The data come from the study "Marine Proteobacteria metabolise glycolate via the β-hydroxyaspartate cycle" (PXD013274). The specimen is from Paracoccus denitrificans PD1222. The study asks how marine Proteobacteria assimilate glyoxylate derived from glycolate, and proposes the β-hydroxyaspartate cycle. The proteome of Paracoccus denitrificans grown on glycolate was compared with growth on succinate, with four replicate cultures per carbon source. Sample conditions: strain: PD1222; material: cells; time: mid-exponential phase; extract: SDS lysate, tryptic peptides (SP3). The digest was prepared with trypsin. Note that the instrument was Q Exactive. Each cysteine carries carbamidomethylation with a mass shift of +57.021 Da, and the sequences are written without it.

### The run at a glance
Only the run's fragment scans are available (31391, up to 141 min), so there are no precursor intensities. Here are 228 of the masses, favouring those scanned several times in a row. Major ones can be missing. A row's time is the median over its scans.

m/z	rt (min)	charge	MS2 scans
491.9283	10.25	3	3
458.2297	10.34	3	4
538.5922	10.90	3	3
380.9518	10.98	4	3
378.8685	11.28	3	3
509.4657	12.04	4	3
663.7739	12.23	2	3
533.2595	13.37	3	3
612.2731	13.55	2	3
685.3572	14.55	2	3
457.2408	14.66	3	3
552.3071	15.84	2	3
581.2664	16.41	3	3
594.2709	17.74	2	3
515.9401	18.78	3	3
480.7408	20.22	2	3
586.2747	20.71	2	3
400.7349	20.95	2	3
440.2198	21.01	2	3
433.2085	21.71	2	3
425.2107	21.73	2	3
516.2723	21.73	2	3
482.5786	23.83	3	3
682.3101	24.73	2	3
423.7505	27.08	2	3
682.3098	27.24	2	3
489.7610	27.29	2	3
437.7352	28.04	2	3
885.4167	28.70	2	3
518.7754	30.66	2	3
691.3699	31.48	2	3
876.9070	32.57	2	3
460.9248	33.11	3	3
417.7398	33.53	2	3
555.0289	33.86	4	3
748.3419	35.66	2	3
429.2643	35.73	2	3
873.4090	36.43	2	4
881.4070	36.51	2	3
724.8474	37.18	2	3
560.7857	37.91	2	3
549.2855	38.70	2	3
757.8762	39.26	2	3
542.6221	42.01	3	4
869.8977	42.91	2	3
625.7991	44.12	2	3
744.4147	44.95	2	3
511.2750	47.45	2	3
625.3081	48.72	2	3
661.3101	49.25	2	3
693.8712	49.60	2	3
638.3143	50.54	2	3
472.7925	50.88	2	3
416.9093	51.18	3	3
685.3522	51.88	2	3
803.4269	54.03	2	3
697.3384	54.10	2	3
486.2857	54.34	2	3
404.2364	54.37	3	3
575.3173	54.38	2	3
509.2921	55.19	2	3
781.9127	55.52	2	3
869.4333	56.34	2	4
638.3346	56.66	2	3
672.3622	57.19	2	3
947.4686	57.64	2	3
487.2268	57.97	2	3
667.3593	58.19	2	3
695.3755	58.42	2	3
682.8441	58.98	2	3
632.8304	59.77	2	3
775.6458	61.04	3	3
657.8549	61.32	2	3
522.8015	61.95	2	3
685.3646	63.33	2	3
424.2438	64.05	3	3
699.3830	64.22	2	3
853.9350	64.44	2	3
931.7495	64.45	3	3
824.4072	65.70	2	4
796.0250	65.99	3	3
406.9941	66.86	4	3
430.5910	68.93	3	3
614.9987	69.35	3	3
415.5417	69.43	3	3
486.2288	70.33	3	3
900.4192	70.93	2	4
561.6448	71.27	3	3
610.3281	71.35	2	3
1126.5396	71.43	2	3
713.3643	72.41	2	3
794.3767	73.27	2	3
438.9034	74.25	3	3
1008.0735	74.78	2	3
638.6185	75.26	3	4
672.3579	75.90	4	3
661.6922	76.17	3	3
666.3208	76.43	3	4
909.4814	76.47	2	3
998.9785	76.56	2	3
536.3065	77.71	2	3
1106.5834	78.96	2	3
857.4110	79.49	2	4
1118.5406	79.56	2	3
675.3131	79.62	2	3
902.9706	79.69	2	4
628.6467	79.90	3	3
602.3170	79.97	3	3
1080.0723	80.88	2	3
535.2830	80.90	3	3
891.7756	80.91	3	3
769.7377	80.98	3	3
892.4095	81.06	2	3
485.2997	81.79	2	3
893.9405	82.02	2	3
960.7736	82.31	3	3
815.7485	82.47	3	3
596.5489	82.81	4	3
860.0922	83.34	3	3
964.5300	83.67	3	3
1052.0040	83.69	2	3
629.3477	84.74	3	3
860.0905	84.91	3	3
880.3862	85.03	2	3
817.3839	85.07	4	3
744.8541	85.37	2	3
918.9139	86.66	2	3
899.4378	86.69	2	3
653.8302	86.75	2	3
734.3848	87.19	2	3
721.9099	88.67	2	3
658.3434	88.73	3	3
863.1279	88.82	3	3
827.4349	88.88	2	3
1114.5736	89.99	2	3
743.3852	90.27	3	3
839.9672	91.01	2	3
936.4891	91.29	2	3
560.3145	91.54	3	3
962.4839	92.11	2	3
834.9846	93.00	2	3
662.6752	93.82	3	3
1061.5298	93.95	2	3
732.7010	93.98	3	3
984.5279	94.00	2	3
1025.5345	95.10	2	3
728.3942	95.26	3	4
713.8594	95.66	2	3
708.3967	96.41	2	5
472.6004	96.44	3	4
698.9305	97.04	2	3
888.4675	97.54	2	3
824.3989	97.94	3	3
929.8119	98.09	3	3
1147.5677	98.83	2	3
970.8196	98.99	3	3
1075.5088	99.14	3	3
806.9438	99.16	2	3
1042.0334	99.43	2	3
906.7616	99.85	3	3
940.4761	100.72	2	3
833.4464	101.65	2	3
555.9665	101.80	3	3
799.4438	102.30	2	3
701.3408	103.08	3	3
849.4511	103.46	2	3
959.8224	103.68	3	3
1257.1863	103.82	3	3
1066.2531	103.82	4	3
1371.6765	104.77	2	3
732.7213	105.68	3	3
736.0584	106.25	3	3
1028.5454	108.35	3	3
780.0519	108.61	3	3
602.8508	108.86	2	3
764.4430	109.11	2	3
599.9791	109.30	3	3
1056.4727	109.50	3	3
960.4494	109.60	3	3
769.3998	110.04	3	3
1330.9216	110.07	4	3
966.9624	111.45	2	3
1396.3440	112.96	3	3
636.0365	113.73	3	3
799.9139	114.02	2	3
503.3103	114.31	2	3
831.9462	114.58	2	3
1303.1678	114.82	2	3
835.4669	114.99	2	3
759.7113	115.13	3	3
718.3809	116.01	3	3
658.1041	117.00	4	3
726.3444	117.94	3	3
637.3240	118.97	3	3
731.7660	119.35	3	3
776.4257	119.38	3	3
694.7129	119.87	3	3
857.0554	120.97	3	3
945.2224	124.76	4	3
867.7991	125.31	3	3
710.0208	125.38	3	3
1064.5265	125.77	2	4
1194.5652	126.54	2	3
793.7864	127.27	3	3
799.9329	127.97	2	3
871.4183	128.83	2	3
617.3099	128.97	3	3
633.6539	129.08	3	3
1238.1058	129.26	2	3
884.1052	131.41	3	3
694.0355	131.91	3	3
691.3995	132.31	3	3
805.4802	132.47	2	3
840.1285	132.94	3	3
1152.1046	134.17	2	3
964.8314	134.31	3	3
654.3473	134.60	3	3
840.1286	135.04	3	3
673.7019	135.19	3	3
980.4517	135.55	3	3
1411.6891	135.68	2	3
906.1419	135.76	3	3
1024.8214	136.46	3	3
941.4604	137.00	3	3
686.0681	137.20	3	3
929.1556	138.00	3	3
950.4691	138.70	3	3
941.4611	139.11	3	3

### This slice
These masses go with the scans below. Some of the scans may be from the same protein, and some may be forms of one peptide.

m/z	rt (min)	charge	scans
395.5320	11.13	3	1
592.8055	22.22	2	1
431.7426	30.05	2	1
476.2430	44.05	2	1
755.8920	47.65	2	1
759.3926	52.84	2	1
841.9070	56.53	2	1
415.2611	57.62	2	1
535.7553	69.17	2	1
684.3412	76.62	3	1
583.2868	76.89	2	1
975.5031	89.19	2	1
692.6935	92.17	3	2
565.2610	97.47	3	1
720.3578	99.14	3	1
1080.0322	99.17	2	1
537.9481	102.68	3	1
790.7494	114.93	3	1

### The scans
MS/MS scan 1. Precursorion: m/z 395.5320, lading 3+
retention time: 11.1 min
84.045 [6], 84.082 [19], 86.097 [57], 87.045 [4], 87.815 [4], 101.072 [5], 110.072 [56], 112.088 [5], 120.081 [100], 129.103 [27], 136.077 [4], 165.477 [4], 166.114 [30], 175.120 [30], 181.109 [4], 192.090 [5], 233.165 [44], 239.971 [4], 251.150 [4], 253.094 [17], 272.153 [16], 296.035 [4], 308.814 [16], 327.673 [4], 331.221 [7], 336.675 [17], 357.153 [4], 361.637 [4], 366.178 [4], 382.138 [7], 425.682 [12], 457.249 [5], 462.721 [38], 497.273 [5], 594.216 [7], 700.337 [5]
Fragment matches: 175.120 y1 | 331.221 y2 | 166.114 y2++ | 272.153 y4++ | 336.675 y5++ | 462.721 y7++ | 308.814 y7+++ | 327.673 y5-H2O++ | 233.165 a2 | 251.150 int IH | 253.094 int HD | 366.178 int IHD | 382.138 int HDE | 84.045 imm(E-H2O) | 86.097 imm(L/I) | 110.072 imm(H) | 112.088 imm(R-NH3) | 120.081 imm(F)
Ranked matches:
1) FIHDEPDRR: 99%
Source protein: Glucose-1-phosphate adenylyltransferase (glgC, A1BAE7)

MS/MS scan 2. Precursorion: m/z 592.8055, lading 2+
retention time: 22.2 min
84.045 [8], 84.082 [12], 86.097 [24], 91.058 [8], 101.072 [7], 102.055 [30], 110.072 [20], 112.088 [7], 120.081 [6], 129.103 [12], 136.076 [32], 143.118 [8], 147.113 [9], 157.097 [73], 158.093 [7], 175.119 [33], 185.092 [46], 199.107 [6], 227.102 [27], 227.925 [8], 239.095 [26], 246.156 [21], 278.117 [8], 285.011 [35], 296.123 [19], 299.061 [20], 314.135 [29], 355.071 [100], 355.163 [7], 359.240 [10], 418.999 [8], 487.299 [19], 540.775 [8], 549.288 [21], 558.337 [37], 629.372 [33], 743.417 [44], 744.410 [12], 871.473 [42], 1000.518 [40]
Fragment matches: 175.119 y1 | 246.156 y2 | 359.240 y3 | 487.299 y4 | 558.337 y5 | 629.372 y6 | 743.417 y7 | 871.473 y8 | 1000.518 y9 | 549.288 y10++ | 185.092 b2 | 314.135 b3 | 158.093 y1-NH3 | 540.775 y10-NH3++ | 296.123 b3-H2O | 157.097 a2 | 199.107 int PE-CO | 227.102 int PE | 355.163 int PEQ | 84.045 imm(E-H2O) | 86.097 imm(L/I) | 101.072 imm(Q) | 102.055 imm(E) | 112.088 imm(R-NH3)
Ranked matches:
1) SPEQNAAQLAR: 99%
Source protein: Peptide O-xylosyltransferase (Pden_1857, A1B360)

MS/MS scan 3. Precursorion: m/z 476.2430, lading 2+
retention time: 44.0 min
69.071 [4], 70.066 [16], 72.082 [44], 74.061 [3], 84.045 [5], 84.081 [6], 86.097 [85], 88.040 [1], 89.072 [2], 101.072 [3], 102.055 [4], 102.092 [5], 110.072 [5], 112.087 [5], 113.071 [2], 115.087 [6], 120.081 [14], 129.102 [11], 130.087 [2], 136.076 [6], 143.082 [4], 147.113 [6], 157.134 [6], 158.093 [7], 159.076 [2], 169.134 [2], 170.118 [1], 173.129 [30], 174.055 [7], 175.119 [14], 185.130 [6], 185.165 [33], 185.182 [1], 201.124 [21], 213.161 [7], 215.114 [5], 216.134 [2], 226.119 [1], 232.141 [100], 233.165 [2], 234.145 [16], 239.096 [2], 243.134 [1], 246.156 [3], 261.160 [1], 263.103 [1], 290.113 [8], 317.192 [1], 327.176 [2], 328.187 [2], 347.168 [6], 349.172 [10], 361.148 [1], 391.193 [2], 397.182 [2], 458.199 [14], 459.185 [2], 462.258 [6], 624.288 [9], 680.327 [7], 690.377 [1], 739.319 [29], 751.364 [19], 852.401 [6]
Fragment matches: 175.119 y1 | 246.156 y2 | 317.192 y3 | 624.288 y5 | 739.319 y6 | 852.401 y7 | 213.161 b2 | 328.187 b3 | 158.093 y1-NH3 | 185.165 a2 | 115.087 int AA-CO | 143.082 int AA | 263.103 int DF | 72.082 imm(V) | 86.097 imm(L/I) | 88.040 imm(D) | 112.087 imm(R-NH3) | 120.081 imm(F)
Ranked matches:
1) VLDFCAAR: 90%
Source protein: Peptide O-xylosyltransferase (Pden_1857, A1B360)

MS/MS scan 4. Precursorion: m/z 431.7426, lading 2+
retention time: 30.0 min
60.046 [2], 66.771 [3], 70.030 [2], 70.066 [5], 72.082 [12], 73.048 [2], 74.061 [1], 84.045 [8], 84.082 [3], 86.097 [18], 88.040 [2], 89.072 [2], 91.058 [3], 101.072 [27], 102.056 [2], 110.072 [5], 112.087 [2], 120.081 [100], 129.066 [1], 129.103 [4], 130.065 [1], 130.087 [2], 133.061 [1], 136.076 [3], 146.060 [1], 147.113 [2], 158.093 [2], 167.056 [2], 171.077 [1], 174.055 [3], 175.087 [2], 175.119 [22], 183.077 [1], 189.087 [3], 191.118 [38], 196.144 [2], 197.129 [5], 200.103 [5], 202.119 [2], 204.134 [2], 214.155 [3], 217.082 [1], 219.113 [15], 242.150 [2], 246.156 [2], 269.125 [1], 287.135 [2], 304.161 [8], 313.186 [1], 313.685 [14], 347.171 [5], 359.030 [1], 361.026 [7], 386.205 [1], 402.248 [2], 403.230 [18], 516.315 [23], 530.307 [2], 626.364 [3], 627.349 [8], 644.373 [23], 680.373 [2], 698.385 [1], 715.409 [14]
Fragment matches: 175.119 y1 | 304.161 y2 | 403.230 y3 | 516.315 y4 | 644.373 y5 | 715.409 y6 | 219.113 b2 | 347.171 b3 | 158.093 y1-NH3 | 287.135 y2-NH3 | 386.205 y3-NH3 | 626.364 y5-H2O | 627.349 y5-NH3 | 313.685 y5-H2O++ | 698.385 y6-NH3 | 191.118 a2 | 200.103 int AQ | 214.155 int QI-CO | 242.150 int QI | 313.186 int AQI | 72.082 imm(V) | 84.045 imm(E-H2O) | 86.097 imm(L/I) | 101.072 imm(Q) | 102.056 imm(E) | 112.087 imm(R-NH3) | 120.081 imm(F)
Ranked matches:
1) FAQIVER: 99%
Source protein: Pseudoazurin (Pden_2983, A1B6C2)

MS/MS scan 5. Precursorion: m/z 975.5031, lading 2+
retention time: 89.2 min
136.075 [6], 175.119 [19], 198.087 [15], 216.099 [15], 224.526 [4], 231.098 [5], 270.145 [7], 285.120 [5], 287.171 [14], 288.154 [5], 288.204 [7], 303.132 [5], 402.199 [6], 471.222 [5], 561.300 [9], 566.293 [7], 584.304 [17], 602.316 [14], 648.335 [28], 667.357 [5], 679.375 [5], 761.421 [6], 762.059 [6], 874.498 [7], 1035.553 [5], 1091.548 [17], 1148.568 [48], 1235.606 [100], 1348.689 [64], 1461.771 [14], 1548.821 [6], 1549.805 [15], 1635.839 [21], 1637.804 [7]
Fragment matches: 175.119 y1 | 288.204 y2 | 561.300 y5 | 648.335 y6 | 761.421 y7 | 874.498 y8 | 1091.548 y10 | 1148.568 y11 | 1235.606 y12 | 1348.689 y13 | 1461.771 y14 | 1548.821 y15 | 1635.839 y16 | 216.099 b3 | 402.199 b5 | 602.316 b7 | 198.087 b3-H2O | 471.222 b6-H2O | 584.304 b7-H2O | 270.145 int SSL-H2O | 288.154 int SSL
Ranked matches:
1) GSAVSSLISGGCIISGSEIR: 99%
Source protein: Glucose-1-phosphate adenylyltransferase (glgC, A1BAE7)

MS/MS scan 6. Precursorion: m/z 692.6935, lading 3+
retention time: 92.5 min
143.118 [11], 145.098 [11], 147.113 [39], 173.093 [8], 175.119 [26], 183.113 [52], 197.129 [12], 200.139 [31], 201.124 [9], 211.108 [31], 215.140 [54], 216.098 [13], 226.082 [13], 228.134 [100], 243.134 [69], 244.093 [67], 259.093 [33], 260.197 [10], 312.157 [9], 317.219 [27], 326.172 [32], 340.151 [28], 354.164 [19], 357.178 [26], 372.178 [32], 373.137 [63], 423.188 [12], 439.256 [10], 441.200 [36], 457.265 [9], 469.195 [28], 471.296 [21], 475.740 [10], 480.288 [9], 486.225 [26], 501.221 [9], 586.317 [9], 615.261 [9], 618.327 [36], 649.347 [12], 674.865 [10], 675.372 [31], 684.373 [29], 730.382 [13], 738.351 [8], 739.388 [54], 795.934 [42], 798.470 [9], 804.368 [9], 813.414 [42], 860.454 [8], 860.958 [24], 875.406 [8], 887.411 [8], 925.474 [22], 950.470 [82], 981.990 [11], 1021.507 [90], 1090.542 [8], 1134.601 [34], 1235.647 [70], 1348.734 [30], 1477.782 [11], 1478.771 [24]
Fragment matches: 147.113 y1 | 260.197 y2 | 317.219 y3 | 480.288 y4 | 684.373 y6 | 813.414 y7 | 950.470 y8 | 475.740 y8++ | 1021.507 y9 | 1134.601 y10 | 1235.647 y11 | 618.327 y11++ | 1348.734 y12 | 674.865 y12++ | 1477.782 y13 | 739.388 y13++ | 795.934 y14++ | 860.454 y15++ | 981.990 y17++ | 228.134 b2 | 357.178 b3 | 486.225 b4 | 730.382 y13-H2O++ | 211.108 b2-NH3 | 340.151 b3-NH3 | 469.195 b4-NH3 | 200.139 a2 | 197.129 int IT-H2O | 215.140 int IT | 216.098 int NE-CO | 226.082 int NE-H2O | 243.134 int EI | 244.093 int NE | 259.093 int EE | 354.164 int EEI-H2O | 372.178 int EEI | 373.137 int NEE | 457.265 int IEIT | 501.221 int EEIE
Ranked matches:
1) INEEIEITLAHEGFYGIK: 99%
Source protein: Pseudoazurin (Pden_2983, A1B6C2)

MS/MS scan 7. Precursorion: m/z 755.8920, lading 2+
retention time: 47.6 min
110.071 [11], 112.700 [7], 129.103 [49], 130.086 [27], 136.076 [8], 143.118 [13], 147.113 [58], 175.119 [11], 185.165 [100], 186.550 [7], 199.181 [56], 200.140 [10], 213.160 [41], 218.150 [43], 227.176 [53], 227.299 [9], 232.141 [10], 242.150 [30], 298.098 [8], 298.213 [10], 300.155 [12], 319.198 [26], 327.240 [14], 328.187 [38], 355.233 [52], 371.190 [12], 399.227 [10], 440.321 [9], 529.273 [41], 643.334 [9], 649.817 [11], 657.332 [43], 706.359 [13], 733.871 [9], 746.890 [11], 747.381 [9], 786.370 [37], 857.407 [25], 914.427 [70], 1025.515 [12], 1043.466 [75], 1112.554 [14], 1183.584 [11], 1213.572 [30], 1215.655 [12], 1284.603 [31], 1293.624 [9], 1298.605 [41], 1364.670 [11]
Fragment matches: 175.119 y1 | 786.370 y7 | 914.427 y8 | 1043.466 y9 | 1213.572 y11 | 1284.603 y12 | 227.176 b2 | 298.213 b3 | 355.233 b4 | 199.181 a2 | 327.240 a4 | 746.890 precursor-H2O++ | 747.381 precursor-NH3++ | 242.150 int IAG | 300.155 int GLE | 371.190 int LEQ
Ranked matches:
1) LIAGLEQPDDGQVR: 90%
Source protein: ABC transporter related protein (Pden_4360, A1BA80)

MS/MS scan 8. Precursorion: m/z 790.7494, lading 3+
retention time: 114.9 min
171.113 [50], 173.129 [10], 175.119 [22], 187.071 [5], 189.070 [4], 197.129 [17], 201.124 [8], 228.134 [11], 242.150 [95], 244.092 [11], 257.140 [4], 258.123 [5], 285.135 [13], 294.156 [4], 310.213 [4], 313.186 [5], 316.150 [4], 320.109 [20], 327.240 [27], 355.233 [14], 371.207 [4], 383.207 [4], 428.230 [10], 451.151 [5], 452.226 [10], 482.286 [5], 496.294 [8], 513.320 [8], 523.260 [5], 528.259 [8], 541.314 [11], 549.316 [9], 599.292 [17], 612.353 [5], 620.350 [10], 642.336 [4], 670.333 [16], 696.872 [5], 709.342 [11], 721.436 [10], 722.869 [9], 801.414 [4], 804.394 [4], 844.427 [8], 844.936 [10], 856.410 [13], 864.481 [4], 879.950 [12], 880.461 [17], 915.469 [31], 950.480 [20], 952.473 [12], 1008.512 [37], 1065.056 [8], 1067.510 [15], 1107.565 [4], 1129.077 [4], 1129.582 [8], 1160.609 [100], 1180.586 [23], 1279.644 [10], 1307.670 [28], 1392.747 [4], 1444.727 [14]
Fragment matches: 175.119 y1 | 549.316 y5 | 620.350 y6 | 950.480 y9 | 1160.609 y11 | 1444.727 y13 | 722.869 y13++ | 844.427 y16++ | 879.950 y17++ | 915.469 y18++ | 1008.512 y19++ | 1065.056 y20++ | 1129.077 y22++ | 171.113 b2 | 242.150 b3 | 355.233 b4 | 541.314 b5 | 612.353 b6 | 1307.670 b13 | 327.240 a4 | 513.320 a5 | 173.129 int IS-CO | 201.124 int IS | 228.134 int GGL | 244.092 int NE | 257.140 int HF-CO | 258.123 int WA | 285.135 int HF | 294.156 int GVH | 371.207 int ALW | 428.230 int GALW | 844.936 y16++ M+1 | 1129.582 y22++ M+1
Ranked matches:
1) LGALWAASGVHFPISNEAGGLFR: 99%
Source protein: Peptide O-xylosyltransferase (Pden_1857, A1B360)

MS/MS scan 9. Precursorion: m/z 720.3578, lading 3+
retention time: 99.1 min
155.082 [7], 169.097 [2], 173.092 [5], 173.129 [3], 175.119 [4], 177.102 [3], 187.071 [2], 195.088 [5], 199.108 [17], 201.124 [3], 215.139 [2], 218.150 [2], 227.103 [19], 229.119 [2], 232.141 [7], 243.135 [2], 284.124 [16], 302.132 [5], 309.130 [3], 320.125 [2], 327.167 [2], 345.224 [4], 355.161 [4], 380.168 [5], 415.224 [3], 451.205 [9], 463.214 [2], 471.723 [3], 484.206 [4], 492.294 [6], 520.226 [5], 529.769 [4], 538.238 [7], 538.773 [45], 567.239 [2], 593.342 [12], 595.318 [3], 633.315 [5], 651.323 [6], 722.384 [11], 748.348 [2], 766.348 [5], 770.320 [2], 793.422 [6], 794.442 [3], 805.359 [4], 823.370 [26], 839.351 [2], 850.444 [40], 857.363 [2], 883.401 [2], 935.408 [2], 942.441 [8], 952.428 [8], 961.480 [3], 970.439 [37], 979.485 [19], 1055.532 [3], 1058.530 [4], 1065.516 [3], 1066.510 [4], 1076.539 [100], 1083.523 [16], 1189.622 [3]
Fragment matches: 175.119 y1 | 232.141 y2 | 345.224 y3 | 492.294 y4 | 593.342 y5 | 722.384 y6 | 793.422 y7 | 850.444 y8 | 979.485 y9 | 1076.539 y10 | 538.773 y10++ | 1189.622 y11 | 595.318 y11++ | 195.088 b2 | 309.130 b3 | 380.168 b4 | 451.205 b5 | 538.238 b6 | 651.323 b7 | 766.348 b8 | 823.370 b9 | 970.439 b10 | 1083.523 b11 | 961.480 y9-H2O | 1058.530 y10-H2O | 529.769 y10-H2O++ | 520.226 b6-H2O | 633.315 b7-H2O | 805.359 b9-H2O | 952.428 b10-H2O | 1065.516 b11-H2O | 942.441 a10 | 1055.532 a11 | 173.129 int SI-CO | 187.071 int EG | 199.108 int PE-CO | 201.124 int SI | 227.103 int PE | 229.119 int ID | 284.124 int PEG | 320.125 int DGF | 355.161 int PEGA | 484.206 int PEGAE | 1066.510 b11-H2O M+1
Ranked matches:
1) GHNAASIDGFLPEGAETFLGR: 99%
Source protein: Pseudoazurin (Pden_2983, A1B6C2)

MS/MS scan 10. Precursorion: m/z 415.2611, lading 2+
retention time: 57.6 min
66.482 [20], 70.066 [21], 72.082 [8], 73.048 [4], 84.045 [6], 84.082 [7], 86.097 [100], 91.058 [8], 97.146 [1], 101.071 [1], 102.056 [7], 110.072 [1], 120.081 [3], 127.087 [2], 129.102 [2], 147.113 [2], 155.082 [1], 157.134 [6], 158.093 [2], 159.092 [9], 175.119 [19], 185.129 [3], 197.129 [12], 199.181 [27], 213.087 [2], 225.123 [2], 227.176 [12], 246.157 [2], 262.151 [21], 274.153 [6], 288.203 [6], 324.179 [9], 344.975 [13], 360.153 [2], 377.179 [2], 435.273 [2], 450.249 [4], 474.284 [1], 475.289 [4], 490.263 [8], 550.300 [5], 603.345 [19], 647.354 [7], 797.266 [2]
Fragment matches: 175.119 y1 | 262.151 y2 | 377.179 y3 | 490.263 y4 | 603.345 y5 | 227.176 b2 | 158.093 y1-NH3 | 360.153 y3-NH3 | 199.181 a2 | 86.097 imm(L/I)
Ranked matches:
1) LLLIDSR: 85%
2) another sequence or form: 15%
Source protein: Peptide O-xylosyltransferase (Pden_1857, A1B360)

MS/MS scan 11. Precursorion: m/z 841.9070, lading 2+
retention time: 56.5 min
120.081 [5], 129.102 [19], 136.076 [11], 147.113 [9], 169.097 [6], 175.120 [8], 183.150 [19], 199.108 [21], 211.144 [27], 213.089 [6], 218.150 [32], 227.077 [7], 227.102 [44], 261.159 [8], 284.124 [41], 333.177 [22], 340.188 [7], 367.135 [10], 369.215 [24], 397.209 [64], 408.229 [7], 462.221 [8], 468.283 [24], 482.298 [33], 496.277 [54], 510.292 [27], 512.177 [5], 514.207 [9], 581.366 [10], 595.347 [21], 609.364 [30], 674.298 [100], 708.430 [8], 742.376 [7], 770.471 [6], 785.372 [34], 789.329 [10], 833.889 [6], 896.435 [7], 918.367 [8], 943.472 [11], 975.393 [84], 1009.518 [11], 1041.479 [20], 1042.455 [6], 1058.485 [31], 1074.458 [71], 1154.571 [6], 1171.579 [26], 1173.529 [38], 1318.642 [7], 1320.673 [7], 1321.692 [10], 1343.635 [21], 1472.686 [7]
Fragment matches: 147.113 y1 | 218.150 y2 | 333.177 y3 | 462.221 y4 | 674.298 y6 | 789.329 y7 | 918.367 y8 | 975.393 y9 | 1074.458 y10 | 1173.529 y11 | 1343.635 y13 | 1472.686 y14 | 785.372 y15++ | 211.144 b2 | 340.188 b3 | 397.209 b4 | 510.292 b5 | 609.364 b6 | 708.430 b7 | 1009.518 b10 | 129.102 y1-H2O | 183.150 a2 | 369.215 a4 | 482.298 a5 | 581.366 a6 | 199.108 int PE-CO | 213.089 int DP | 227.102 int PE | 284.124 int PEG | 496.277 int PEGLV | 595.347 int PEGLVV
Ranked matches:
1) IPEGLVVGEDPDEDAK: 99%
Source protein: Glucose-1-phosphate adenylyltransferase (glgC, A1BAE7)

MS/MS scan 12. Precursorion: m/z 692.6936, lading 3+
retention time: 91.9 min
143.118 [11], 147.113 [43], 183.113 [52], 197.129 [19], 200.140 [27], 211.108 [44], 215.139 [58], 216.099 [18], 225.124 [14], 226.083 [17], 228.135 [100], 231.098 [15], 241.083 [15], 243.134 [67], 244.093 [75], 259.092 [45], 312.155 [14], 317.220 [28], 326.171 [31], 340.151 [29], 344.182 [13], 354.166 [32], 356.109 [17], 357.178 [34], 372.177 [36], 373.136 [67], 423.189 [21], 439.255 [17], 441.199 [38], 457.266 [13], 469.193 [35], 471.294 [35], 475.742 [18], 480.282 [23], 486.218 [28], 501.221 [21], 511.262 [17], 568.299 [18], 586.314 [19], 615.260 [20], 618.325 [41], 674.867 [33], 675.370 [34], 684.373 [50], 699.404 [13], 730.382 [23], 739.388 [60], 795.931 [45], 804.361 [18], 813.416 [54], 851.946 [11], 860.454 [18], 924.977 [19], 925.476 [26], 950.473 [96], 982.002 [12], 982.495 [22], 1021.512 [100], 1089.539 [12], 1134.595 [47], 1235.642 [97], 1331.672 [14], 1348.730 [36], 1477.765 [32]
Same precursor as scan 6. Shared peaks include that scan's y11++, y12, y12++, y13, y13++, y14++, y15++ and y17++.
Fragment matches: 147.113 y1 | 317.220 y3 | 480.282 y4 | 684.373 y6 | 813.416 y7 | 950.473 y8 | 475.742 y8++ | 1021.512 y9 | 511.262 y9++ | 1134.595 y10 | 1235.642 y11 | 618.325 y11++ | 1348.730 y12 | 674.867 y12++ | 1477.765 y13 | 739.388 y13++ | 795.931 y14++ | 860.454 y15++ | 924.977 y16++ | 982.002 y17++ | 228.135 b2 | 357.178 b3 | 486.218 b4 | 730.382 y13-H2O++ | 851.946 y15-NH3++ | 211.108 b2-NH3 | 340.151 b3-NH3 | 469.193 b4-NH3 | 200.140 a2 | 197.129 int IT-H2O | 215.139 int IT | 216.099 int NE-CO | 225.124 int EI-H2O | 226.083 int NE-H2O | 231.098 int EE-CO | 241.083 int EE-H2O | 243.134 int EI | 244.093 int NE | 259.092 int EE | 326.171 int EIT-H2O | 344.182 int EIT | 354.166 int EEI-H2O | 372.177 int EEI | 373.136 int NEE | 457.266 int IEIT | 501.221 int EEIE | 675.370 y12++ M+1 | 925.476 y16++ M+1 | 982.495 y17++ M+1
Ranked matches:
1) INEEIEITLAHEGFYGIK: 99%
Source protein: Pseudoazurin (Pden_2983, A1B6C2)

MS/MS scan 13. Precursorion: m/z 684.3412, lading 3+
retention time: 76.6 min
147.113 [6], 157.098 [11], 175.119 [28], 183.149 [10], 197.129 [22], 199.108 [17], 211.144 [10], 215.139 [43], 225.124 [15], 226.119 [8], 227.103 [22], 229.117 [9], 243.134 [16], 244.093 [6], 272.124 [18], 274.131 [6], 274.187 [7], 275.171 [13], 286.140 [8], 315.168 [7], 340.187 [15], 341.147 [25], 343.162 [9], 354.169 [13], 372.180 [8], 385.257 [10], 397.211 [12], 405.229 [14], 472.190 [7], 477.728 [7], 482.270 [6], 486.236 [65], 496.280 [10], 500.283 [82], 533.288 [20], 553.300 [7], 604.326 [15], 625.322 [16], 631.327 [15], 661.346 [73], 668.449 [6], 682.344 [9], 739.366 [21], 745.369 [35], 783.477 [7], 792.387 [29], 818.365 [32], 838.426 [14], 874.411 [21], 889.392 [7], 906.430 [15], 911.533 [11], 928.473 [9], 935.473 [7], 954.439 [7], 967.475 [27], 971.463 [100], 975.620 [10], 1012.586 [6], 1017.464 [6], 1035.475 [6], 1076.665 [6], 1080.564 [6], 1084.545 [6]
Fragment matches: 147.113 y1 | 275.171 y3 | 500.283 y5 | 631.327 y6 | 745.369 y7 | 874.411 y8 | 971.463 y9 | 486.236 y9++ | 1084.545 y10 | 157.098 b2 | 272.124 b3 | 343.162 b4 | 553.300 b6 | 682.344 b7 | 739.366 b8 | 838.426 b9 | 967.475 b10 | 1080.564 b11 | 954.439 y9-NH3 | 477.728 y9-NH3++ | 315.168 a4 | 183.149 int PL-CO | 199.108 int PE-CO | 211.144 int PL | 215.139 int LE-CO | 225.124 int LE-H2O | 226.119 int PQ | 227.103 int PE | 229.117 int VE | 243.134 int LE | 244.093 int EN | 286.140 int EGV | 340.187 int PLE | 341.147 int PEN | 397.211 int DAPL | 472.190 int PENM | 496.280 int PLEGV | 625.322 int PLEGVE
Ranked matches:
1) VGDAPLEGVELPENMPQGAK: 99%
Source protein: Pseudoazurin (Pden_2983, A1B6C2)

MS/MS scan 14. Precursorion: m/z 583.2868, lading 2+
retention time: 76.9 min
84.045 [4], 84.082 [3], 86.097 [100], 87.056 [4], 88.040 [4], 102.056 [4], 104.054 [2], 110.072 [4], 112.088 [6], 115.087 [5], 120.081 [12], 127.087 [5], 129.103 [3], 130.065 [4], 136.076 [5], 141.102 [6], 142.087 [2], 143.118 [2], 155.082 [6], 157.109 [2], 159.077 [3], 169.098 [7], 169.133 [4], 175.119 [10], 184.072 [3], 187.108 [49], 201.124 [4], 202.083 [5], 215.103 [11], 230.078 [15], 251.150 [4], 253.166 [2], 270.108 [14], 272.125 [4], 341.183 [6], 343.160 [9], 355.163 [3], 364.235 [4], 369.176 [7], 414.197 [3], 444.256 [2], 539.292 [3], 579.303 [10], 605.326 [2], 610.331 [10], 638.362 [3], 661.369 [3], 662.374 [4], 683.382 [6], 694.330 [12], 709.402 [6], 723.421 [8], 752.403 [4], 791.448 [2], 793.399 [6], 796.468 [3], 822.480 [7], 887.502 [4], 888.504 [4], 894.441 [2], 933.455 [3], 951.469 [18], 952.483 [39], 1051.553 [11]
Fragment matches: 175.119 y1 | 579.303 y4 | 694.330 y5 | 793.399 y6 | 894.441 y7 | 951.469 y8 | 215.103 b2 | 272.125 b3 | 157.109 y1-H2O | 933.455 y8-H2O | 355.163 b4-H2O | 88.040 a1 | 187.108 a2 | 112.088 imm(R-NH3) | 120.081 imm(F)
Ranked matches:
1) DVGTVDAFWR: 99%
Source protein: Glucose-1-phosphate adenylyltransferase (glgC, A1BAE7)

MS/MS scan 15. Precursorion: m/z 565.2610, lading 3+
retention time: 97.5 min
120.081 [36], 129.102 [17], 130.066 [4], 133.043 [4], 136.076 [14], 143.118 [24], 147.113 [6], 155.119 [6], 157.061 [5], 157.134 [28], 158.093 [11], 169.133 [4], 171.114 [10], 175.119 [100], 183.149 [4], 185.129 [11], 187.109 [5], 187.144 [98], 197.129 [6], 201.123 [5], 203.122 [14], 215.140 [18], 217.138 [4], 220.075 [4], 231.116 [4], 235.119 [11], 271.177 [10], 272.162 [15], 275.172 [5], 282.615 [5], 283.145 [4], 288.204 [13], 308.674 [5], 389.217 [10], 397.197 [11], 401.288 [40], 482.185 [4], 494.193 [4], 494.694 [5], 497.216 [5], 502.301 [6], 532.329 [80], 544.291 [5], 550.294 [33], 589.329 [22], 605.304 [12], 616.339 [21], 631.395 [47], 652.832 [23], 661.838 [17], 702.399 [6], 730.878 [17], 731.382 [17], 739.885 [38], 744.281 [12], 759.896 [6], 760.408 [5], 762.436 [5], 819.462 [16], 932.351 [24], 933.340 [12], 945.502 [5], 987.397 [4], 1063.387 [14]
Fragment matches: 175.119 y1 | 288.204 y2 | 401.288 y3 | 532.329 y4 | 631.395 y5 | 762.436 y6 | 819.462 y7 | 482.185 b4 | 744.281 b6 | 932.351 b8 | 1063.387 b9 | 158.093 y1-NH3 | 271.177 y2-NH3 | 133.043 a1 | 220.075 a2 | 203.122 int MV-CO | 231.116 int MV | 235.119 int PH | 497.216 int PHFD | 120.081 imm(F)
Ranked matches:
1) CSPHFDMGMVMLIR: 99%
Source protein: Pseudoazurin (Pden_2983, A1B6C2)

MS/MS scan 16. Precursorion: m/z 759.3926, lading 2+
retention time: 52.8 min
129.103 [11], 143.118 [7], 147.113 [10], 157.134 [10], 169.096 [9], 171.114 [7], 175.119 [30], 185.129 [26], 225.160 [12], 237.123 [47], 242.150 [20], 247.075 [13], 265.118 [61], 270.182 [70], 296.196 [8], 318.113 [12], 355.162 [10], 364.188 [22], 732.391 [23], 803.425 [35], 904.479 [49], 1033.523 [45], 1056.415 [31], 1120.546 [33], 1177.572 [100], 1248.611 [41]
Fragment matches: 175.119 y1 | 732.391 y6 | 803.425 y7 | 904.479 y8 | 1033.523 y9 | 1120.546 y10 | 1177.572 y11 | 1248.611 y12 | 270.182 b3 | 129.103 a2 | 143.118 int GL-CO | 157.134 int LA-CO | 171.114 int GL | 185.129 int LA | 242.150 int GLA
Ranked matches:
1) VGLAGSETASEVIER: 99%
Source protein: Peptide O-xylosyltransferase (Pden_1857, A1B360)

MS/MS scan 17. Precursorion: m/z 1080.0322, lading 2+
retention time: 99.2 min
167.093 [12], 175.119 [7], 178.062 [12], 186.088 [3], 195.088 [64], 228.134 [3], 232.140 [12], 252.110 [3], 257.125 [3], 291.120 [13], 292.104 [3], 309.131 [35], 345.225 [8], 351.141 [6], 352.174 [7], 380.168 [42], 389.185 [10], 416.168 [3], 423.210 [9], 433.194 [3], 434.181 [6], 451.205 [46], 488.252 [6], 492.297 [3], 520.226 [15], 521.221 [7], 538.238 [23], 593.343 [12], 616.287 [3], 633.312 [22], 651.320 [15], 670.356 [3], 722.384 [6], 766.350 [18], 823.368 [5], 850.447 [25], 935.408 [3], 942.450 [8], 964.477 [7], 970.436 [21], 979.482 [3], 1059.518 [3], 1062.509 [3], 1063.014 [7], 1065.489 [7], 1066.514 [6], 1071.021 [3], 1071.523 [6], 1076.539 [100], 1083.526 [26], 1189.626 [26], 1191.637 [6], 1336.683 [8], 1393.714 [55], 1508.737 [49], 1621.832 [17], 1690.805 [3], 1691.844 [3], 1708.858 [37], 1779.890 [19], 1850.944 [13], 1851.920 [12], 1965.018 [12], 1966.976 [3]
Same neutral mass as scan 9, in a different charge state and at about the same time. The peaks in common include that scan's y3, y4, y5, y6, y8, y9, y10 and y11.
Fragment matches: 175.119 y1 | 232.140 y2 | 345.225 y3 | 492.297 y4 | 593.343 y5 | 722.384 y6 | 850.447 y8 | 979.482 y9 | 1076.539 y10 | 1189.626 y11 | 1336.683 y12 | 1393.714 y13 | 1508.737 y14 | 1621.832 y15 | 1708.858 y16 | 1779.890 y17 | 1850.944 y18 | 195.088 b2 | 309.131 b3 | 380.168 b4 | 451.205 b5 | 538.238 b6 | 651.320 b7 | 766.350 b8 | 823.368 b9 | 970.436 b10 | 1083.526 b11 | 964.477 b19++ | 1059.518 y10-NH3 | 1691.844 y16-NH3 | 291.120 b3-H2O | 292.104 b3-NH3 | 433.194 b5-H2O | 434.181 b5-NH3 | 520.226 b6-H2O | 633.312 b7-H2O | 167.093 a2 | 352.174 a4 | 423.210 a5 | 942.450 a10 | 1071.021 precursor-H2O++ | 1071.523 precursor-NH3++ | 186.088 int NA | 252.110 int HN | 257.125 int NAA
Ranked matches:
1) GHNAASIDGFLPEGAETFLGR: 99%
Source protein: Pseudoazurin (Pden_2983, A1B6C2)

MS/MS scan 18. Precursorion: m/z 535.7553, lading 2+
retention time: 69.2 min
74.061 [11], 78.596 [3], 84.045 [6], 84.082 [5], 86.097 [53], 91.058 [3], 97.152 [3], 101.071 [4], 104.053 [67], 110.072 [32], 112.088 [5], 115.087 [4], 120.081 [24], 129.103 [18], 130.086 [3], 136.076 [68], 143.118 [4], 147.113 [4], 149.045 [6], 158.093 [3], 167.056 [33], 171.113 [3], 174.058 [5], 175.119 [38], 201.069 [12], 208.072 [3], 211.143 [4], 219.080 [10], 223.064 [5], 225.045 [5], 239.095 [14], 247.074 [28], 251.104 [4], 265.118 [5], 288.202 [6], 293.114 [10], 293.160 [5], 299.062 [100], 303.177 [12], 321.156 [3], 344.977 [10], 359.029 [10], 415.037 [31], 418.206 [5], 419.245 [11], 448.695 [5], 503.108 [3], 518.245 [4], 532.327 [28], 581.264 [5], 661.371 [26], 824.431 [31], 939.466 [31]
Fragment matches: 175.119 y1 | 288.202 y2 | 419.245 y3 | 532.327 y4 | 661.371 y5 | 824.431 y6 | 939.466 y7 | 247.074 b2 | 158.093 y1-NH3 | 219.080 a2 | 265.118 int YE-CO | 293.114 int YE | 84.045 imm(E-H2O) | 86.097 imm(L/I) | 104.053 imm(M) | 112.088 imm(R-NH3) | 136.076 imm(Y)
Ranked matches:
1) MDYELMIR: 99%
Source protein: Glucose-1-phosphate adenylyltransferase (glgC, A1BAE7)

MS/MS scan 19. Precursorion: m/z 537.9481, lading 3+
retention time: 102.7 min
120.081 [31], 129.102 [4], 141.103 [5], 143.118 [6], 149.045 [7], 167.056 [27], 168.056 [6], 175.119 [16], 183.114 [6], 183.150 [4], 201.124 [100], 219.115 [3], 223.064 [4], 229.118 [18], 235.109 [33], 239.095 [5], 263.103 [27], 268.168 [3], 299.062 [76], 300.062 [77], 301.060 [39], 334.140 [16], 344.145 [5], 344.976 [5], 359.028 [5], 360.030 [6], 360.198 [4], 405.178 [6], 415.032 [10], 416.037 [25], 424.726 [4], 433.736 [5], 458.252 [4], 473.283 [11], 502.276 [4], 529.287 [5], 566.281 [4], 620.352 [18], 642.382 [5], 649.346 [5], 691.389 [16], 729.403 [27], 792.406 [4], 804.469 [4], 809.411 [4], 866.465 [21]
Fragment matches: 175.119 y1 | 458.252 y3 | 529.287 y4 | 642.382 y5 | 729.403 y6 | 866.465 y7 | 433.736 y7++ | 229.118 b2 | 344.145 b3 | 424.726 y7-H2O++ | 201.124 a2 | 334.140 int DFA | 405.178 int DFAA | 120.081 imm(F)
Ranked matches:
1) DLDFAALHSIAPWR: 99%
Source protein: Peptide O-xylosyltransferase (Pden_1857, A1B360)

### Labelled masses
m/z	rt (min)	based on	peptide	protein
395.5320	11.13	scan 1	FIHDEPDRR	glgC
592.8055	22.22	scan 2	SPEQNAAQLAR	Peptide O-xylosyltransferase (A1B360)
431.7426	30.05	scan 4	FAQIVER	Pseudoazurin (A1B6C2)
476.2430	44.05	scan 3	VLDFCAAR	Peptide O-xylosyltransferase (A1B360)
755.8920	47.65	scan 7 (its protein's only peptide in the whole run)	LIAGLEQPDDGQVR	ABC transporter related protein (A1BA80) (rests on one peptide)
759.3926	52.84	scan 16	VGLAGSETASEVIER	Peptide O-xylosyltransferase (A1B360)
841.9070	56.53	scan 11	IPEGLVVGEDPDEDAK	glgC
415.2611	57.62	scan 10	LLLIDSR	Peptide O-xylosyltransferase (A1B360)
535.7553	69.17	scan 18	MDYELMIR	glgC
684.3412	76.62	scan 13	VGDAPLEGVELPENMPQGAK	Pseudoazurin (A1B6C2)
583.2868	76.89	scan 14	DVGTVDAFWR	glgC
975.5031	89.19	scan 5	GSAVSSLISGGCIISGSEIR	glgC
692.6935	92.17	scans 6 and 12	INEEIEITLAHEGFYGIK	Pseudoazurin (A1B6C2)
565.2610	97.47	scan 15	CSPHFDMGMVMLIR	Pseudoazurin (A1B6C2)
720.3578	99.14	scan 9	GHNAASIDGFLPEGAETFLGR	Pseudoazurin (A1B6C2)
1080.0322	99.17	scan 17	GHNAASIDGFLPEGAETFLGR	Pseudoazurin (A1B6C2)
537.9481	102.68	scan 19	DLDFAALHSIAPWR	Peptide O-xylosyltransferase (A1B360)
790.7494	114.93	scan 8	LGALWAASGVHFPISNEAGGLFR	Peptide O-xylosyltransferase (A1B360)

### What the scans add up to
- Scans 1, 5, 11, 14 and 18: 5 peptides of Glucose-1-phosphate adenylyltransferase (glgC, A1BAE7). These scans cover residues 139-146, 267-276, 309-337 and 381-396 of its 420 residues.
- Scans 2, 3, 8, 10, 16 and 19: 6 peptides of Peptide O-xylosyltransferase (Pden_1857, A1B360). These scans cover residues 200-207, 287-309, 433-439, 452-466 and 484-508 of its 529 residues.
- Scans 4, 6, 9, 12, 13, 15 and 17: 5 peptides of Pseudoazurin (Pden_2983, A1B6C2). These scans cover residues 57-129 and 132-138 of its 143 residues.